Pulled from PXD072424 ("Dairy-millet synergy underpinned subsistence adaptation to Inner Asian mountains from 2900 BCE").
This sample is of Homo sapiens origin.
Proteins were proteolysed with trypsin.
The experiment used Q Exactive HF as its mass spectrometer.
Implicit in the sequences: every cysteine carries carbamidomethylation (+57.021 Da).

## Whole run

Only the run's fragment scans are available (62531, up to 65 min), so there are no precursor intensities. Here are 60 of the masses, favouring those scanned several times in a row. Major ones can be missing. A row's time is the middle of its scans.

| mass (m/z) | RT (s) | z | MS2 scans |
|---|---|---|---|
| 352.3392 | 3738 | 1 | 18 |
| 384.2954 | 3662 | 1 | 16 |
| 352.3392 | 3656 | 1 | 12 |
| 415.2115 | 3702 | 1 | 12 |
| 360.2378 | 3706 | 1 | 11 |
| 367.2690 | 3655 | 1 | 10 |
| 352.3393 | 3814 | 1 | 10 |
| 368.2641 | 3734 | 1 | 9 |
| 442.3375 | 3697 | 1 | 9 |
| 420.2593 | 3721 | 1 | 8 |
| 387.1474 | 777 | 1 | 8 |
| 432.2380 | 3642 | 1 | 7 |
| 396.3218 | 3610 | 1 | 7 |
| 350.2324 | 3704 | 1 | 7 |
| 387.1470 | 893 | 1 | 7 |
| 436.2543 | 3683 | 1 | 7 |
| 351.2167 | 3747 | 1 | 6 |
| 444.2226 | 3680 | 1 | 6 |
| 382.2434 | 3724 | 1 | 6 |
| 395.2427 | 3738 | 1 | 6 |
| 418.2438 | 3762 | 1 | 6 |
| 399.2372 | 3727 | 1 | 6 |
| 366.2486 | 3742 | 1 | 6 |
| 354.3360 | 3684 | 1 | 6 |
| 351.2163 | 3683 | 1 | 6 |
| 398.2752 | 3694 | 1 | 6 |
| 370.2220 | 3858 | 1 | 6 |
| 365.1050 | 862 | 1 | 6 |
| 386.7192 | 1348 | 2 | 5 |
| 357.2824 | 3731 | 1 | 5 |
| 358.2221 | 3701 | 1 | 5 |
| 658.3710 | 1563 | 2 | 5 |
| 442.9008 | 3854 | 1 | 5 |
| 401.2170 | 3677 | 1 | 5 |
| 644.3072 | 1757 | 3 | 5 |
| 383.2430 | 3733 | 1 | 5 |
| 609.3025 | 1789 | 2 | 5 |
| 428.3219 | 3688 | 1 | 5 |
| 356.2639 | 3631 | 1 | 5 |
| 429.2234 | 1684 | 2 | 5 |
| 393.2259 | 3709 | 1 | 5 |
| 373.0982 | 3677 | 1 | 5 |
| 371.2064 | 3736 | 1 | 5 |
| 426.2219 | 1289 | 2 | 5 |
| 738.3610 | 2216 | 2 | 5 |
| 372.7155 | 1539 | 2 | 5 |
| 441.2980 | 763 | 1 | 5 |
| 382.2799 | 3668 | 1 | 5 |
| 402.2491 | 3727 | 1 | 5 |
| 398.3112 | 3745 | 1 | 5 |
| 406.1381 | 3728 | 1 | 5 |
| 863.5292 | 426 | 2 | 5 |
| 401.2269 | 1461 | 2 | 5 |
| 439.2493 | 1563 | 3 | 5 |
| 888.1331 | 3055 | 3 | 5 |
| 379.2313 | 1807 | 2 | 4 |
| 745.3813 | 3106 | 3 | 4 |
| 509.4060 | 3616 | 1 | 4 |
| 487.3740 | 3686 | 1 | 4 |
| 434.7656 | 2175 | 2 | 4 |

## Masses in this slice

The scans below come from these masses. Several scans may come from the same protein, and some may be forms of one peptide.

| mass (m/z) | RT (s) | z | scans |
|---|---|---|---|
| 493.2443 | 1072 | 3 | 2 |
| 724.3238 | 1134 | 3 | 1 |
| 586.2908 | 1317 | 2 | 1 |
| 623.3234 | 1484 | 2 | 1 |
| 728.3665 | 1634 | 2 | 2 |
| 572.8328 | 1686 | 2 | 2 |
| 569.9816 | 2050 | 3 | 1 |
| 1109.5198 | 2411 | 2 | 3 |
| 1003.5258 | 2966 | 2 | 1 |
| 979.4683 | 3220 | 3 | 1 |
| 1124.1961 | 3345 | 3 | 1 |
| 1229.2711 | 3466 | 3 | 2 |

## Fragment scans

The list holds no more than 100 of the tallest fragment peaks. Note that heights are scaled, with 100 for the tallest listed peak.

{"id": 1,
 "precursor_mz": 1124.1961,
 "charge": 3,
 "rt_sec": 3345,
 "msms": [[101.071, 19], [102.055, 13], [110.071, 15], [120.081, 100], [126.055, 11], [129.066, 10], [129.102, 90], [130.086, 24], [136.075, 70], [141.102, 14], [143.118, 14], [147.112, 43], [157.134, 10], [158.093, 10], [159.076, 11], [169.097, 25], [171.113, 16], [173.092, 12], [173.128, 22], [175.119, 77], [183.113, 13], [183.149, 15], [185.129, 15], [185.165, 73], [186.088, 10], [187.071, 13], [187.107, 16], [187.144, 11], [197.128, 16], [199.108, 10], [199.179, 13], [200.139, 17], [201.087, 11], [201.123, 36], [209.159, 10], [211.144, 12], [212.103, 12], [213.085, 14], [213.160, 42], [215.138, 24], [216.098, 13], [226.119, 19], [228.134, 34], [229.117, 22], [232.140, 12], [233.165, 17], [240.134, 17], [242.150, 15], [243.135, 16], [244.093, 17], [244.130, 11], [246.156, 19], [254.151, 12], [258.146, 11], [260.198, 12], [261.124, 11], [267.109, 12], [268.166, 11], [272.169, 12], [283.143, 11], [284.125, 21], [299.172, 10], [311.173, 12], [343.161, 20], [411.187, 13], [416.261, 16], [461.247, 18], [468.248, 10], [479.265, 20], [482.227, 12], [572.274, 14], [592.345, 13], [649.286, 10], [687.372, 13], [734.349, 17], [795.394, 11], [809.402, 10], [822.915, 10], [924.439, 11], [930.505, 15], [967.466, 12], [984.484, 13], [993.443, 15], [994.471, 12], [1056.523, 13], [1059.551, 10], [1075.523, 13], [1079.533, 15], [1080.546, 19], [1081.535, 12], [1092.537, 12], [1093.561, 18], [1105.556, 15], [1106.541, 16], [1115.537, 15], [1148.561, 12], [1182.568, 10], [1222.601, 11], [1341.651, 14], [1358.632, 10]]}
Matched peaks: y1 +R (175.119); y2 +A (246.156); b2 +VI (213.160); b4 +EH (479.265); b4(2+) (240.134); b5 +I (592.345); b9 (1080.546); y1-NH3 (158.093); b4-H2O (461.247); a2 (185.165); immonium Q (101.071); immonium E (102.055); immonium H (110.071); immonium F (120.081)
Proposed peptide: VIEHIMEDLDTNADKQLSFEEFIM[Dioxidation]LMAR (30%); or VIEHIMEDLDTNADKQLSFEEFIMLM[Dioxidation]AR (5%); or none of these (65%)
The peaks do not settle the modification site.

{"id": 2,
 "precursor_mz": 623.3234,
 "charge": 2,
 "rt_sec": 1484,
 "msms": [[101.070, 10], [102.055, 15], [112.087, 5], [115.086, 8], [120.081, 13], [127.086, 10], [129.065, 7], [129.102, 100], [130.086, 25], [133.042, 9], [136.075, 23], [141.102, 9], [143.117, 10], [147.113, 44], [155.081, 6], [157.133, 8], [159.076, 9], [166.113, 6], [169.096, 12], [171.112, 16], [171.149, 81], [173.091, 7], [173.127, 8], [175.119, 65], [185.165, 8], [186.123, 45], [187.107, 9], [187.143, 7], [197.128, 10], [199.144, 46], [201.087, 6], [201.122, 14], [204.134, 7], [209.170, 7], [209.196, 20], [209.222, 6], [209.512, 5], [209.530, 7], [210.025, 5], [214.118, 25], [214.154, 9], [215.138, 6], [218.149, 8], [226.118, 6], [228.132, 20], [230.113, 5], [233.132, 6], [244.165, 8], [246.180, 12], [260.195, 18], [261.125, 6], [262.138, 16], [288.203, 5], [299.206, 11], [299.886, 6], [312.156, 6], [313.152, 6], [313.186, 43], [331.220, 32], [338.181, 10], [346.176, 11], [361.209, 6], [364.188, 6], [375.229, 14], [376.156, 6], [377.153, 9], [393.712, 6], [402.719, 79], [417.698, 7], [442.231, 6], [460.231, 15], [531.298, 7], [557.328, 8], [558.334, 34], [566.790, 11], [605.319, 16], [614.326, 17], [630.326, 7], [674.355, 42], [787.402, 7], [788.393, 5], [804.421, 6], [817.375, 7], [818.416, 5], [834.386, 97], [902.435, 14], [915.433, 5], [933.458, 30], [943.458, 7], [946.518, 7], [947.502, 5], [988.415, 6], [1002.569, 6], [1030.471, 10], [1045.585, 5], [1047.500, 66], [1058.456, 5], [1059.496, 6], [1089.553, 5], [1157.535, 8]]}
Matched peaks: y1 +R (175.119); y2 +I (288.203); y3 +S (375.229); y6 +GNQ (674.355); y7 +C (834.386); y7(2+) (417.698); y8 +V (933.458); y9 +N (1047.500); b2 +VV (199.144); b3 +N (313.186); y8-H2O (915.433); y9-NH3 (1030.471); a2 (171.149); immonium Q (101.070); immonium R-NH3 (112.087); immonium C(cam) (133.042)
Proposed peptide: VVNVCGNQSIR (99%)

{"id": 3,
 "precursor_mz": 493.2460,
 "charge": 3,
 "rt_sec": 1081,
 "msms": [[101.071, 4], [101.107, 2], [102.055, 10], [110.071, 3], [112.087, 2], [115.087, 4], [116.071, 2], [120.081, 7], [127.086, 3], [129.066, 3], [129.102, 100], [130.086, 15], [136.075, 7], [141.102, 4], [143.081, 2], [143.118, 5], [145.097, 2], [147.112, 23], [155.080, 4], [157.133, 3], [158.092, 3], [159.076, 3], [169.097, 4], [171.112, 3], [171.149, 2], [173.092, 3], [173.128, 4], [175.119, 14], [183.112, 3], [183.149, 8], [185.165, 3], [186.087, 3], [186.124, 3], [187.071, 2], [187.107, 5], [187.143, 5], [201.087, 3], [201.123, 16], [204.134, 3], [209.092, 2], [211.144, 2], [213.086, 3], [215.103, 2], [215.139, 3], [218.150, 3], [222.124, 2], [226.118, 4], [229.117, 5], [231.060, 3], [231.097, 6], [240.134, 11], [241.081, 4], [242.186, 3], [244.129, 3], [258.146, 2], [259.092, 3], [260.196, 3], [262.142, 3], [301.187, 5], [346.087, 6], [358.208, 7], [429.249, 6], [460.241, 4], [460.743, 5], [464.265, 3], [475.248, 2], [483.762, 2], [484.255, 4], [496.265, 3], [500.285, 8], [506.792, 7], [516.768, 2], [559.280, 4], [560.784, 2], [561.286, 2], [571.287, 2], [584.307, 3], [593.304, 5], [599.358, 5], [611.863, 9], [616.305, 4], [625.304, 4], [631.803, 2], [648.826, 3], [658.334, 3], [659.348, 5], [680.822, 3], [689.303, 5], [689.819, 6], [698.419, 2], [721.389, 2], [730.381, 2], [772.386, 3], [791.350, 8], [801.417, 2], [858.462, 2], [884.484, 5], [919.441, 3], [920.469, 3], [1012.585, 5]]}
Matched peaks: y1 +K (147.112); y2 +L (260.196); y5 +N[Deamidated]M[Oxidation]A (593.304); y6 +K (721.389); y8 +AQ (920.469); y8(2+) (460.743); y9(2+) +A (496.265); y10(2+) +E (560.784); y11(2+) +E (625.304); y12(2+) +E (689.819); b2 +VE (229.117); y1-H2O (129.102); y1-NH3 (130.086); y2-H2O (242.186); y9-CH4SO(2+) (464.265); y11-H2O(2+) (616.305); y12-H2O(2+) (680.822); a2 (201.123); immonium Q (101.071); immonium K (101.107); immonium E (102.055); y10(2+)+i (561.286)
Proposed peptide: VEEEAAQKN[Deamidated]M[Oxidation]ALK (95%)

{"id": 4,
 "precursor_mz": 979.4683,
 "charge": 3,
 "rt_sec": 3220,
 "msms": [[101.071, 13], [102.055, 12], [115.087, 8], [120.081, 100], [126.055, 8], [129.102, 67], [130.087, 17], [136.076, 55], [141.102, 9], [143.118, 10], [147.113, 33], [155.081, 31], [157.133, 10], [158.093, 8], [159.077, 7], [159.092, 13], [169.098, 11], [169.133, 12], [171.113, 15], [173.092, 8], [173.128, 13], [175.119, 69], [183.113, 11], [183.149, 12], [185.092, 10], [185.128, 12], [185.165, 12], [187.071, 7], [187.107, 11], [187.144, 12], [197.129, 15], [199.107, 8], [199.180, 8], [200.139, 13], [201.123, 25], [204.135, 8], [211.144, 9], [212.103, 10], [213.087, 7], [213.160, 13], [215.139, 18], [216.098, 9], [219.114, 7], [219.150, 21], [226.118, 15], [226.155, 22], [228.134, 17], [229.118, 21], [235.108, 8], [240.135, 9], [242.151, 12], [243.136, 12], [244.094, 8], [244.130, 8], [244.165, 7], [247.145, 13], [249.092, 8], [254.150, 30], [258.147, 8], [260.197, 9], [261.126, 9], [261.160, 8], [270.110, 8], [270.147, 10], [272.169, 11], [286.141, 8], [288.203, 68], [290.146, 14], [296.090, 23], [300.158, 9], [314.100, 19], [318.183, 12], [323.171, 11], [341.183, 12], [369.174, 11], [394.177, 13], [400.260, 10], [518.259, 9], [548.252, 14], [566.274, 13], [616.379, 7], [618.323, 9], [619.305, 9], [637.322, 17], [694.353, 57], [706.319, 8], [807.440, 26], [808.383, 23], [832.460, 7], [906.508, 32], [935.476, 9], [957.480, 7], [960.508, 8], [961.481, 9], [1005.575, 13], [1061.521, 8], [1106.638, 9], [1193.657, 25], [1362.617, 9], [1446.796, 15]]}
Matched peaks: y1 +R (175.119); y2 +L (288.203); y5 +AYD (637.322); y6 +G (694.353); y7 +L (807.440); y8 +V (906.508); y9 +V (1005.575); y10 +T (1106.638); y11 +S (1193.657); y14 +PGV (1446.796); b2 +FV (247.145); b3 +M[Oxidation] (394.177); b5 +TA (566.274); y1-NH3 (158.093); b5-H2O (548.252); b7-H2O (706.319); a2 (219.150); int(TAA-H2O) (226.118); int(LGA) (242.151); int(TAA) (244.130); int(PGV) (254.150); int(PGVS) (341.183); immonium Q (101.071); immonium F (120.081); immonium Y (136.076)
Proposed peptide: FVM[Oxidation]TAASCFQ[Deamidated]SQNPGVSTVVLGAYDLR as its M+1 isotope (35%); or FVM[Oxidation]TAASCFQSQ[Deamidated]NPGVSTVVLGAYDLR as its M+1 isotope (30%); or FVM[Oxidation]TAASCFQ[Deamidated]SQN[Deamidated]PGVSTVVLGAYDLR (10%); or FVM[Oxidation]TAASCFQSQ[Deamidated]N[Deamidated]PGVSTVVLGAYDLR (5%); or none of these (20%)

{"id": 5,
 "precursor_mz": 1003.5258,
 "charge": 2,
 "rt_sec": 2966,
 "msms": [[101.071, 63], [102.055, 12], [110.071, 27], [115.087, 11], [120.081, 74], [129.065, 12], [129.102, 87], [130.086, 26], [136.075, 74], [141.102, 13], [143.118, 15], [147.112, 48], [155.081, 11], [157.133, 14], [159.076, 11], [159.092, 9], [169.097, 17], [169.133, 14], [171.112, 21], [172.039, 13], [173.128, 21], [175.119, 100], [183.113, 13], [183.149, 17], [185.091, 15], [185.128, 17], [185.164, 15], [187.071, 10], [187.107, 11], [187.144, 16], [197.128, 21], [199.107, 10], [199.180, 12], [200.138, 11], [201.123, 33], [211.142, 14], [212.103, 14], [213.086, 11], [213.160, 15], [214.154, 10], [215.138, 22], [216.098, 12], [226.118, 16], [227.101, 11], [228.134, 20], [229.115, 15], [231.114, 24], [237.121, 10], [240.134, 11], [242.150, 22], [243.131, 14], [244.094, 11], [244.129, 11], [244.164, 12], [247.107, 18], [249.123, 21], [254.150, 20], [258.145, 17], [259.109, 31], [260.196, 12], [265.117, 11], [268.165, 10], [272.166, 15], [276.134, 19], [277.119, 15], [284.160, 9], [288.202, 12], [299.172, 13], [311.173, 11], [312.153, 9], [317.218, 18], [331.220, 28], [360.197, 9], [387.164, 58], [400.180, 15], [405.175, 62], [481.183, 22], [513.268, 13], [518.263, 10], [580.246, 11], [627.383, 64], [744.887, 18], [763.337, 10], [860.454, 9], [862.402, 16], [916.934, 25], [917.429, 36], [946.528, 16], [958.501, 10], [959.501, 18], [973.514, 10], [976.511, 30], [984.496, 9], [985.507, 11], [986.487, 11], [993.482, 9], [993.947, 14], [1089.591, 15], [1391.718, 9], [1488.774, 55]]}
Matched peaks: y1 +K (147.112); y2 +L (260.196); y3 +G (317.218); y6 +PNV (627.383); y9 +SM[Dioxidation]V (976.511); y10 +I (1089.591); y13 +SSQ (1391.718); y14 +P (1488.774); y14(2+) (744.887); b2 +EF (277.119); b3 +Q (405.175); b4 +L (518.263); b8 (917.429); y1-H2O (129.102); y1-NH3 (130.086); y9-H2O (958.501); b2-H2O (259.109); b3-H2O (387.164); a1 (102.055); a2 (249.123); int(VPN) (311.173); int(PSSQ) (400.180); int(PSSQI) (513.268); immonium Q (101.071); immonium F (120.081)
Proposed peptide: EFQLPSSQISM[Dioxidation]VPNVGLK (90%)

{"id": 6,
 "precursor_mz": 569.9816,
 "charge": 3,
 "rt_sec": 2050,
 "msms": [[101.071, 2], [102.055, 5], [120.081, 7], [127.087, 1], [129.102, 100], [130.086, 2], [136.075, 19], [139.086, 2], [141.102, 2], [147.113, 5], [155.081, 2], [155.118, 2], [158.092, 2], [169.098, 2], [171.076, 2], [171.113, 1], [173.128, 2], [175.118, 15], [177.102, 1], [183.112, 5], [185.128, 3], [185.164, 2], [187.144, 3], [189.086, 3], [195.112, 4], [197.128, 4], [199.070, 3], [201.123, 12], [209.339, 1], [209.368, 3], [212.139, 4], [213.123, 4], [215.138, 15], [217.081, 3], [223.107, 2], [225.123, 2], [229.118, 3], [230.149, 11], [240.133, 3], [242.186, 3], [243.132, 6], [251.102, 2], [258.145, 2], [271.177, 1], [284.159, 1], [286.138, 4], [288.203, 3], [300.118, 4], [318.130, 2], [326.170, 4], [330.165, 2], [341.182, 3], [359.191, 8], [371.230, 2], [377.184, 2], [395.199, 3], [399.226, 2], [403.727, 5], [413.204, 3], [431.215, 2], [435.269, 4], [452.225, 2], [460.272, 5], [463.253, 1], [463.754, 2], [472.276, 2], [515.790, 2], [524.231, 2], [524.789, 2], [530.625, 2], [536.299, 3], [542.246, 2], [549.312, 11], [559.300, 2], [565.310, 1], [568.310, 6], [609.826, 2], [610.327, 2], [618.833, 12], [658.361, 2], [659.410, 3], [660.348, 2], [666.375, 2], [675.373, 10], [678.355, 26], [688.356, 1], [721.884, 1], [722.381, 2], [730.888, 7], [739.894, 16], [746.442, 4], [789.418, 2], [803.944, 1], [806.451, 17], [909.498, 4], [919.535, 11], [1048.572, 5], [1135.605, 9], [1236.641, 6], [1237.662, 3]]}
Matched peaks: y1 +R (175.118); y2 +I (288.203); y3 +F (435.269); y4 +N (549.312); y5 +E (678.355); y6 +K (806.451); y6(2+) (403.727); y7 +L (919.535); y7(2+) (460.272); y8 +E (1048.572); y8(2+) (524.789); y9 +S (1135.605); y9(2+) (568.310); y10 +T (1236.641); y10(2+) (618.833); y11(2+) +L (675.373); y12(2+) +E (739.894); y13(2+) +K (803.944); y13(3+) (536.299); b2 +TK (230.149); b3 +E (359.191); b4 +L (472.276); b6 +TS (660.348); b7(2+) +E (395.199); b9(2+) +LK (515.790); y1-NH3 (158.092); y2-NH3 (271.177); y6-NH3 (789.418); y9-H2O(2+) (559.300); y10-H2O(2+) (609.826); y10-NH3(2+) (610.327); y11-H2O(2+) (666.375); y12-H2O(2+) (730.888); b2-H2O (212.139); b2-NH3 (213.123); b3-H2O (341.182); int(TS-H2O) (171.076); int(LT-CO) (187.144); int(TS) (189.086); int(LT-H2O) (197.128); int(SE-H2O) (199.070); int(LT) (215.138); int(SE) (217.081); int(EL-H2O) (225.123); int(KE-H2O) (240.133); int(LK) (242.186); int(EL) (243.132); int(KE) (258.145); int(TSE-H2O) (300.118); int(TSE) (318.130); int(SEL) (330.165); int(KEL) (371.230); int(ELTS) (431.215); immonium E (102.055); immonium F (120.081)
Proposed peptide: TKELTSELKENFIR (99%)

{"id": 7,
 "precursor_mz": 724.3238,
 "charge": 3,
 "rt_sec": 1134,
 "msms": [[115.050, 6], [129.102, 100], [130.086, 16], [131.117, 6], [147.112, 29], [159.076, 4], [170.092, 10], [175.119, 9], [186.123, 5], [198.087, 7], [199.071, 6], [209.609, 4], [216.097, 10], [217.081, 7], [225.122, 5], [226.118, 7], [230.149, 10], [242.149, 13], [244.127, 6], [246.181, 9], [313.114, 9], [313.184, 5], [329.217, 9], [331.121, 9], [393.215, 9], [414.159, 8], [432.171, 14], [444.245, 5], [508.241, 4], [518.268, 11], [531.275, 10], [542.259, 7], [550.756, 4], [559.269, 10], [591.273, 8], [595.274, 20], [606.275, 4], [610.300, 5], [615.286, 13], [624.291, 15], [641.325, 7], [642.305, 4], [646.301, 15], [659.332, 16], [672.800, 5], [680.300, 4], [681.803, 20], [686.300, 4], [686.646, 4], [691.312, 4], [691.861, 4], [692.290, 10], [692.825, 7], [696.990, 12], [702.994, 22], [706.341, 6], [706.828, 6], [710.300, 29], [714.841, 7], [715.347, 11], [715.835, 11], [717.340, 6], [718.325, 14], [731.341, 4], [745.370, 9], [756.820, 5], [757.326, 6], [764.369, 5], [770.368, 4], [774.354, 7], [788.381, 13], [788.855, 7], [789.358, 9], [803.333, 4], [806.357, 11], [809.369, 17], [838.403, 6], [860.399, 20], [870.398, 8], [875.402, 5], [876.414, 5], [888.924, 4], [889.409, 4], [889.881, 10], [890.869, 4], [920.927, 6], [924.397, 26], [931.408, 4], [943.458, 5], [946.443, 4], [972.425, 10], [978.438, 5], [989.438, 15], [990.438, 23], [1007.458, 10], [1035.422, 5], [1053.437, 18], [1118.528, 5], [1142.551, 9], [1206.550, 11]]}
Matched peaks: nothing assigned
Proposed peptide: no confident match

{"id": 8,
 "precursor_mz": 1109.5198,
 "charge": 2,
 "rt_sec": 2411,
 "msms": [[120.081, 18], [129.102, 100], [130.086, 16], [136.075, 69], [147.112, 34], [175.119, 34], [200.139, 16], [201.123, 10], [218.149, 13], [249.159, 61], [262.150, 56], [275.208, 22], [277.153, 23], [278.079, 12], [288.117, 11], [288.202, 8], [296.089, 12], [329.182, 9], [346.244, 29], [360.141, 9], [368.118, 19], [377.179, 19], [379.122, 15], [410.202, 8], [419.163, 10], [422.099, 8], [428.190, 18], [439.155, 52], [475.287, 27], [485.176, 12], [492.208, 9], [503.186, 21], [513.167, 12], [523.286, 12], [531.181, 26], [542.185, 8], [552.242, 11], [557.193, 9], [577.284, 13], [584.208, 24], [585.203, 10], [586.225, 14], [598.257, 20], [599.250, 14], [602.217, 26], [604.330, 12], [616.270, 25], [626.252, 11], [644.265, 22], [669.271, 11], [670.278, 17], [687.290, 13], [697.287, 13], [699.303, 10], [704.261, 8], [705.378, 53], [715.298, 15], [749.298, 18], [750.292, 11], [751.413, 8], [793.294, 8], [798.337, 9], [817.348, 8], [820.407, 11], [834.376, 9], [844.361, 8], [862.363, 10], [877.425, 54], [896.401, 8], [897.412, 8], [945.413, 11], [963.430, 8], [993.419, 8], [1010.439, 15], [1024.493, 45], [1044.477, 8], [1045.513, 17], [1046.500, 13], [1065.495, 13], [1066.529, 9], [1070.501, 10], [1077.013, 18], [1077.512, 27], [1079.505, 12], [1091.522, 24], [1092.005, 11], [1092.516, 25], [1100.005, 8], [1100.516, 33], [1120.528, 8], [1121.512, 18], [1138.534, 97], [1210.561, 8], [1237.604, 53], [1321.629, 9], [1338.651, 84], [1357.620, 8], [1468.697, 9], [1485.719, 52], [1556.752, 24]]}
Matched peaks: y1 +R (175.119); y8 (896.401); y9 +N (1010.439); y12 +LFS (1357.620); y13 +Q (1485.719); y21(2+) (1065.495); b2 +SL (201.123); b14 (1321.629); b15 +F (1468.697); y9-NH3 (993.419); p-H2O(2+) (1100.005); p-NH3(2+) (1100.516); immonium F (120.081); y8+i (897.412)
Proposed peptide: SLGSGGSVSQLFSNFTGSVDDR as its M+1 isotope (20%); or SLGSGGSVSQ[Deamidated]LFSNFTGSVDDR (10%); or none of these (70%)
Deamidation and a 13C precursor both add about 1 Da.

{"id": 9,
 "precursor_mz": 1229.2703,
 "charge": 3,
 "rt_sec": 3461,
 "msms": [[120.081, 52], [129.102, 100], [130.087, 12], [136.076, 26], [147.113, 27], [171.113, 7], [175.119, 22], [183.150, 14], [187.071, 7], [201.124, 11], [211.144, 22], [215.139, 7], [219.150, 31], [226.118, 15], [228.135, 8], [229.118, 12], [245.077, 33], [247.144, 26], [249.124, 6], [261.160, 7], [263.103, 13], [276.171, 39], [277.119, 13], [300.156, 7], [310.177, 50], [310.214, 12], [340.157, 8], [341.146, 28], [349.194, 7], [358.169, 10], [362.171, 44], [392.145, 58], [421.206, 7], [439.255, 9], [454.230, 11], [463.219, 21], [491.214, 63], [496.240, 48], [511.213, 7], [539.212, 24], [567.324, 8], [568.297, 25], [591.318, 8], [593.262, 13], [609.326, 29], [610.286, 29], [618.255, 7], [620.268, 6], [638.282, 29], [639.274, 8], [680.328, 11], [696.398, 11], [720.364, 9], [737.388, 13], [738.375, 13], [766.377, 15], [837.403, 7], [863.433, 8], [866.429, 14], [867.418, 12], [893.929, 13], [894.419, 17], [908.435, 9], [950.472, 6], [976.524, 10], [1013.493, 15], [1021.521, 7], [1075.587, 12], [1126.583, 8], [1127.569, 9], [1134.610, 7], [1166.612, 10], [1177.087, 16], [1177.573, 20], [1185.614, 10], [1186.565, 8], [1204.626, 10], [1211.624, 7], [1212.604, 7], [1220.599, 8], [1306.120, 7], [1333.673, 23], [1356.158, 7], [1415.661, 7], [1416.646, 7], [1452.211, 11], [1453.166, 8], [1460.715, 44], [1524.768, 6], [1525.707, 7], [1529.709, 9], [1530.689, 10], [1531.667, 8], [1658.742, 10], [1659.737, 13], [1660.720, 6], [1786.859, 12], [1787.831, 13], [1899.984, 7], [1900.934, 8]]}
Matched peaks: y1 +K (147.113); y2 +Y (310.177); y4 +GE (496.240); y5 +L (609.326); y6 +Q (737.388); y7 +E (866.429); y8 +F (1013.493); y9 +L (1126.583); y11 +CE (1415.661); y12 +N[Deamidated] (1530.689); y13 +Q (1658.742); y14(2+) +K (893.929); y19(2+) (1177.087); y21(2+) +EE (1306.120); y24(2+) +PLV (1460.715); y25(2+) +K (1524.768); b2 +VF (247.144); b3 +D (362.171); b4 +E (491.214); b5 +F (638.282); b6 +K (766.377); b7 +P (863.433); b8 +L (976.524); b9 +V (1075.587); b10 +E (1204.626); b11 +E (1333.673); b14(2+) +PQN[Deamidated] (837.403); b16 +LI (1899.984); y1-H2O (129.102); y1-NH3 (130.087); y3-H2O (421.206); y5-H2O (591.318); y6-NH3 (720.364); y24-NH3(2+) (1452.211); b5-H2O (620.268); b19-NH3(2+) (1127.569); a2 (219.150); a4 (463.219); a5 (610.286); int(LG) (171.113); int(PL-CO) (183.150); int(GE) (187.071); int(VE-CO) (201.124); int(PL) (211.144); int(PQ) (226.118); int(VE) (229.118); int(DE) (245.077); int(EF-CO) (249.124); int(LF) (261.160); int(FD) (263.103); int(FK) (276.171); int(EF) (277.119); int(LGE) (300.156); int(PLV) (310.214); int(PQN[Deamidated]) (341.146); int(FDE) (392.145); int(PLVE) (439.255); int(PQN[Deamidated]L) (454.230); int(FDEF) (539.212); int(PLVEE) (568.297); immonium F (120.081); immonium Y (136.076); y13+i (1659.737)
Proposed peptide: VFDEFKPLVEEPQN[Deamidated]LIKQN[Deamidated]CELFEQLGEYK (30%); or VFDEFKPLVEEPQN[Deamidated]LIKQ[Deamidated]NCELFEQLGEYK (25%); or VFDEFKPLVEEPQ[Deamidated]NLIKQN[Deamidated]CELFEQLGEYK (20%); or VFDEFKPLVEEPQ[Deamidated]NLIKQ[Deamidated]NCELFEQLGEYK (15%)
The peaks do not settle the modification site.

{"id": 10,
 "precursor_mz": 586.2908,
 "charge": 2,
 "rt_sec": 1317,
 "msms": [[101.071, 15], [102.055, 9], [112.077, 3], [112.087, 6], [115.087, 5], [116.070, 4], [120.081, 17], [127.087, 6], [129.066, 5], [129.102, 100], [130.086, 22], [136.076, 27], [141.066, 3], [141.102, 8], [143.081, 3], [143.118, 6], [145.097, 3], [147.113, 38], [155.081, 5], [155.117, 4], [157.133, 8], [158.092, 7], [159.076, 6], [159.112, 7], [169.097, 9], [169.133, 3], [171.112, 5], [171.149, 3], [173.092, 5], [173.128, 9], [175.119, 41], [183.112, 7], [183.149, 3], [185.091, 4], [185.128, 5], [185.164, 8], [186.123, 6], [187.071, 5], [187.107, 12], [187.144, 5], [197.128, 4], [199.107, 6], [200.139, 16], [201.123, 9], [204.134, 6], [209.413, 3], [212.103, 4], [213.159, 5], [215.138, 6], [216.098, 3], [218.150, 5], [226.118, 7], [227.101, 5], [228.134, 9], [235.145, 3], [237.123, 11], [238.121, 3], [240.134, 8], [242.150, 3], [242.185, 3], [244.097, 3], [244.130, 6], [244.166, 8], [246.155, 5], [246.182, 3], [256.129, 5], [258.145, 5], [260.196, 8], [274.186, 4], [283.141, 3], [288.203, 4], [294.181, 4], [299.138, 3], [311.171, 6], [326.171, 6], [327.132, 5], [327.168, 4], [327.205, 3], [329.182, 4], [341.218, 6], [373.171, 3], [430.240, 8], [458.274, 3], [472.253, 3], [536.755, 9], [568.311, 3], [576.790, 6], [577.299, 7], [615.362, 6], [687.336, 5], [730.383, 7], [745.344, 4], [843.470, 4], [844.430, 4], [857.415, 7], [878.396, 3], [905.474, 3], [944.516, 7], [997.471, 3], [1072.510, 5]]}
Matched peaks: y1 +K (147.113); y2 +F (294.181); y6 (857.415); y8 +SQ (1072.510); y8(2+) (536.755); b2 +VS (187.107); b7 (878.396); y1-H2O (129.102); y1-NH3 (130.086); b2-H2O (169.097); a2 (159.112); immonium Q (101.071); immonium E (102.055); immonium R-NH3 (112.087); immonium F (120.081); immonium Y (136.076)
Proposed peptide: VSQN[Deamidated]REYFK (85%); or none of these (15%)

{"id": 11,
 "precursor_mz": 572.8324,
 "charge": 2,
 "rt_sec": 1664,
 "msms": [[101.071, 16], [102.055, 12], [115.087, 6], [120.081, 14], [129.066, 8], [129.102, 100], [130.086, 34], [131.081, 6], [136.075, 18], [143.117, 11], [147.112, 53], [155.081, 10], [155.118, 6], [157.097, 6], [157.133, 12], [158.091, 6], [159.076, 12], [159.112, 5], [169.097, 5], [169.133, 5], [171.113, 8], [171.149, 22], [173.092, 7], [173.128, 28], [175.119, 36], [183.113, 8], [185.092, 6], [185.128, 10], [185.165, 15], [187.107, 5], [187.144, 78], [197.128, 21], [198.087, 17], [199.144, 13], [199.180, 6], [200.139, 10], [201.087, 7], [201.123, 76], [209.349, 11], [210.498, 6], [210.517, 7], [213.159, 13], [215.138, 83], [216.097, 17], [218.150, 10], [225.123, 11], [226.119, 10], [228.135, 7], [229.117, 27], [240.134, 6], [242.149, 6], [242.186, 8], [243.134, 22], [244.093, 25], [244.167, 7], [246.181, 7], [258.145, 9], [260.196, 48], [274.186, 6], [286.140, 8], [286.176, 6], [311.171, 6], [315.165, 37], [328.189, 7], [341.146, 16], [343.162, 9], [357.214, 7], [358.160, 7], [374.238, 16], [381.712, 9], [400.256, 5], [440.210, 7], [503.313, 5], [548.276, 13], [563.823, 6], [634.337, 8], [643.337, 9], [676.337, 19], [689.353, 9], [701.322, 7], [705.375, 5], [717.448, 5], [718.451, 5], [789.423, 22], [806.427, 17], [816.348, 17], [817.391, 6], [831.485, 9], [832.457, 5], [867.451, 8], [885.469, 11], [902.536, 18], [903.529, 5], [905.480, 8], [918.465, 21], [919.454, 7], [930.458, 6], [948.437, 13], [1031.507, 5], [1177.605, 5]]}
Matched peaks: y1 +K (147.112); y2 +I (260.196); y4 +KN[Deamidated] (503.313); y6 +TI (717.448); y7 +N (831.485); y8 +A (902.536); b2 +EL (243.134); b8 (885.469); y1-H2O (129.102); y1-NH3 (130.086); y2-H2O (242.186); y3-H2O (357.214); b2-H2O (225.123); b8-H2O (867.451); a1 (102.055); a2 (215.138); a3 (286.176); p-H2O(2+) (563.823)
Proposed peptide: ELANTIKN[Deamidated]IK (80%); or none of these (20%)

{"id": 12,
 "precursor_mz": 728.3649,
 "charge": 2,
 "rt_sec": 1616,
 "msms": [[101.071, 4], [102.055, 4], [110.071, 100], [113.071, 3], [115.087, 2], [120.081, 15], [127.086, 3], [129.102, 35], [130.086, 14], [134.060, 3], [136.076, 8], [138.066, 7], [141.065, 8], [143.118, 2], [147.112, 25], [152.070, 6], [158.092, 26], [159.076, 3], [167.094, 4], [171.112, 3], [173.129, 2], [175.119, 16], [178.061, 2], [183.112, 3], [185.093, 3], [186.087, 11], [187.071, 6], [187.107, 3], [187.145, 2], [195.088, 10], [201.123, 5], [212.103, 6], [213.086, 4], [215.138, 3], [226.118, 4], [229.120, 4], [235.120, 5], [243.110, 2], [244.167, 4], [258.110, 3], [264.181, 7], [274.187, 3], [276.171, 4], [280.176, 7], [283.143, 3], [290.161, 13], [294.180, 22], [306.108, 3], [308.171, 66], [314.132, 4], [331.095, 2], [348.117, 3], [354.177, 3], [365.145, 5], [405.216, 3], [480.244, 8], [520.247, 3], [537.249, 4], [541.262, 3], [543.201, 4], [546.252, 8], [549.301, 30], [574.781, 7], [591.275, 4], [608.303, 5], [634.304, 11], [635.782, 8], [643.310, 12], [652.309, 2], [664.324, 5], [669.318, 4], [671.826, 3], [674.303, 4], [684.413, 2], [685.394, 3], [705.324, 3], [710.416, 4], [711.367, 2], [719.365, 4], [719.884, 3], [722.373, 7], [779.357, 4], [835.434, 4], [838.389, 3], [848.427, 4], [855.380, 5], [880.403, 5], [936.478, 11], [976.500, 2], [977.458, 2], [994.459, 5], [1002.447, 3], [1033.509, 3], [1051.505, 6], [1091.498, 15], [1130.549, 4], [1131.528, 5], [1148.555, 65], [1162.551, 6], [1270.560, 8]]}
Matched peaks: y1 +K (147.112); y2 +F (294.180); y4 +GE (480.244); y5 +Q (608.303); y7 +LN (835.434); y8 +T (936.478); y9 +D (1051.505); y10 +P (1148.555); y10(2+) (574.781); y11(2+) +H (643.310); y12(2+) +G (671.826); b2 +LG (171.112); b3 +H (308.171); b5 +PD (520.247); b8 +TLN (848.427); b10 +QG (1033.509); b11 +E (1162.551); y1-H2O (129.102); y1-NH3 (130.086); y2-H2O (276.171); y3-H2O (405.216); y5-NH3 (591.275); y6-NH3 (705.324); y10-H2O (1130.549); y10-NH3 (1131.528); y11-H2O(2+) (634.304); b3-H2O (290.161); a2 (143.118); a3 (280.176); p-H2O(2+) (719.365); int(QG-CO) (158.092); int(GE-CO) (159.076); int(GH-CO) (167.094); int(PD-CO) (185.093); int(QG) (186.087); int(GE) (187.071); int(TL-CO) (187.145); int(GH) (195.088); int(PD) (213.086); int(TL) (215.138); int(HP) (235.120); int(NQ) (243.110); int(PDT) (314.132); int(PDTLN) (541.262); int(PDTLNQ) (669.318); immonium Q (101.071); immonium E (102.055); immonium H (110.071); immonium F (120.081)
Proposed peptide: LGHPDTLNQGEFK (99%)

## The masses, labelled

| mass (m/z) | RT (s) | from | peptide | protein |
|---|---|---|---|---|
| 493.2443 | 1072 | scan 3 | VEEEAAQKN[Deamidated]M[Oxidation]ALK | MYH9 |
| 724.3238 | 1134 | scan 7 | unassigned | - |
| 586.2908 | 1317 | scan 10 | VSQN[Deamidated]REYFK | LCN2 |
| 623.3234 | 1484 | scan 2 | VVNVCGNQSIR | RNASE3 |
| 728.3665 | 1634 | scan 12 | LGHPDTLNQGEFK | S100A9 |
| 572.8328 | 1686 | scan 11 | ELANTIKN[Deamidated]IK (uncertain) | S100A12, if the peptide is right |
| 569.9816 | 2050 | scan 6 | TKELTSELKENFIR | LCN2 |
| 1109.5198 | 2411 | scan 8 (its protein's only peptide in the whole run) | SLGSGGSVSQLFSNFTGSVDDR as its M+1 isotope (only a guess) | OLFM4, if the peptide is right (rests on one peptide) |
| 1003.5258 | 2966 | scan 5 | EFQLPSSQISM[Dioxidation]VPNVGLK | BPI |
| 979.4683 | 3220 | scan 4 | FVM[Oxidation]TAASCFQ[Deamidated]SQNPGVSTVVLGAYDLR as its M+1 isotope (only a guess) | AZU1, if the peptide is right |
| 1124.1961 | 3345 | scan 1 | VIEHIMEDLDTNADKQLSFEEFIM[Dioxidation]LMAR (only a guess) | S100A9, if the peptide is right |
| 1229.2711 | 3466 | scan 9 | VFDEFKPLVEEPQN[Deamidated]LIKQN[Deamidated]CELFEQLGEYK (site uncertain) | ALB |

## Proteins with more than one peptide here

- Scans 6 and 10: 2 peptides of Neutrophil gelatinase-associated lipocalin (LCN2, P80188). These scans cover residues 146-154 and 161-174 of its 198 residues.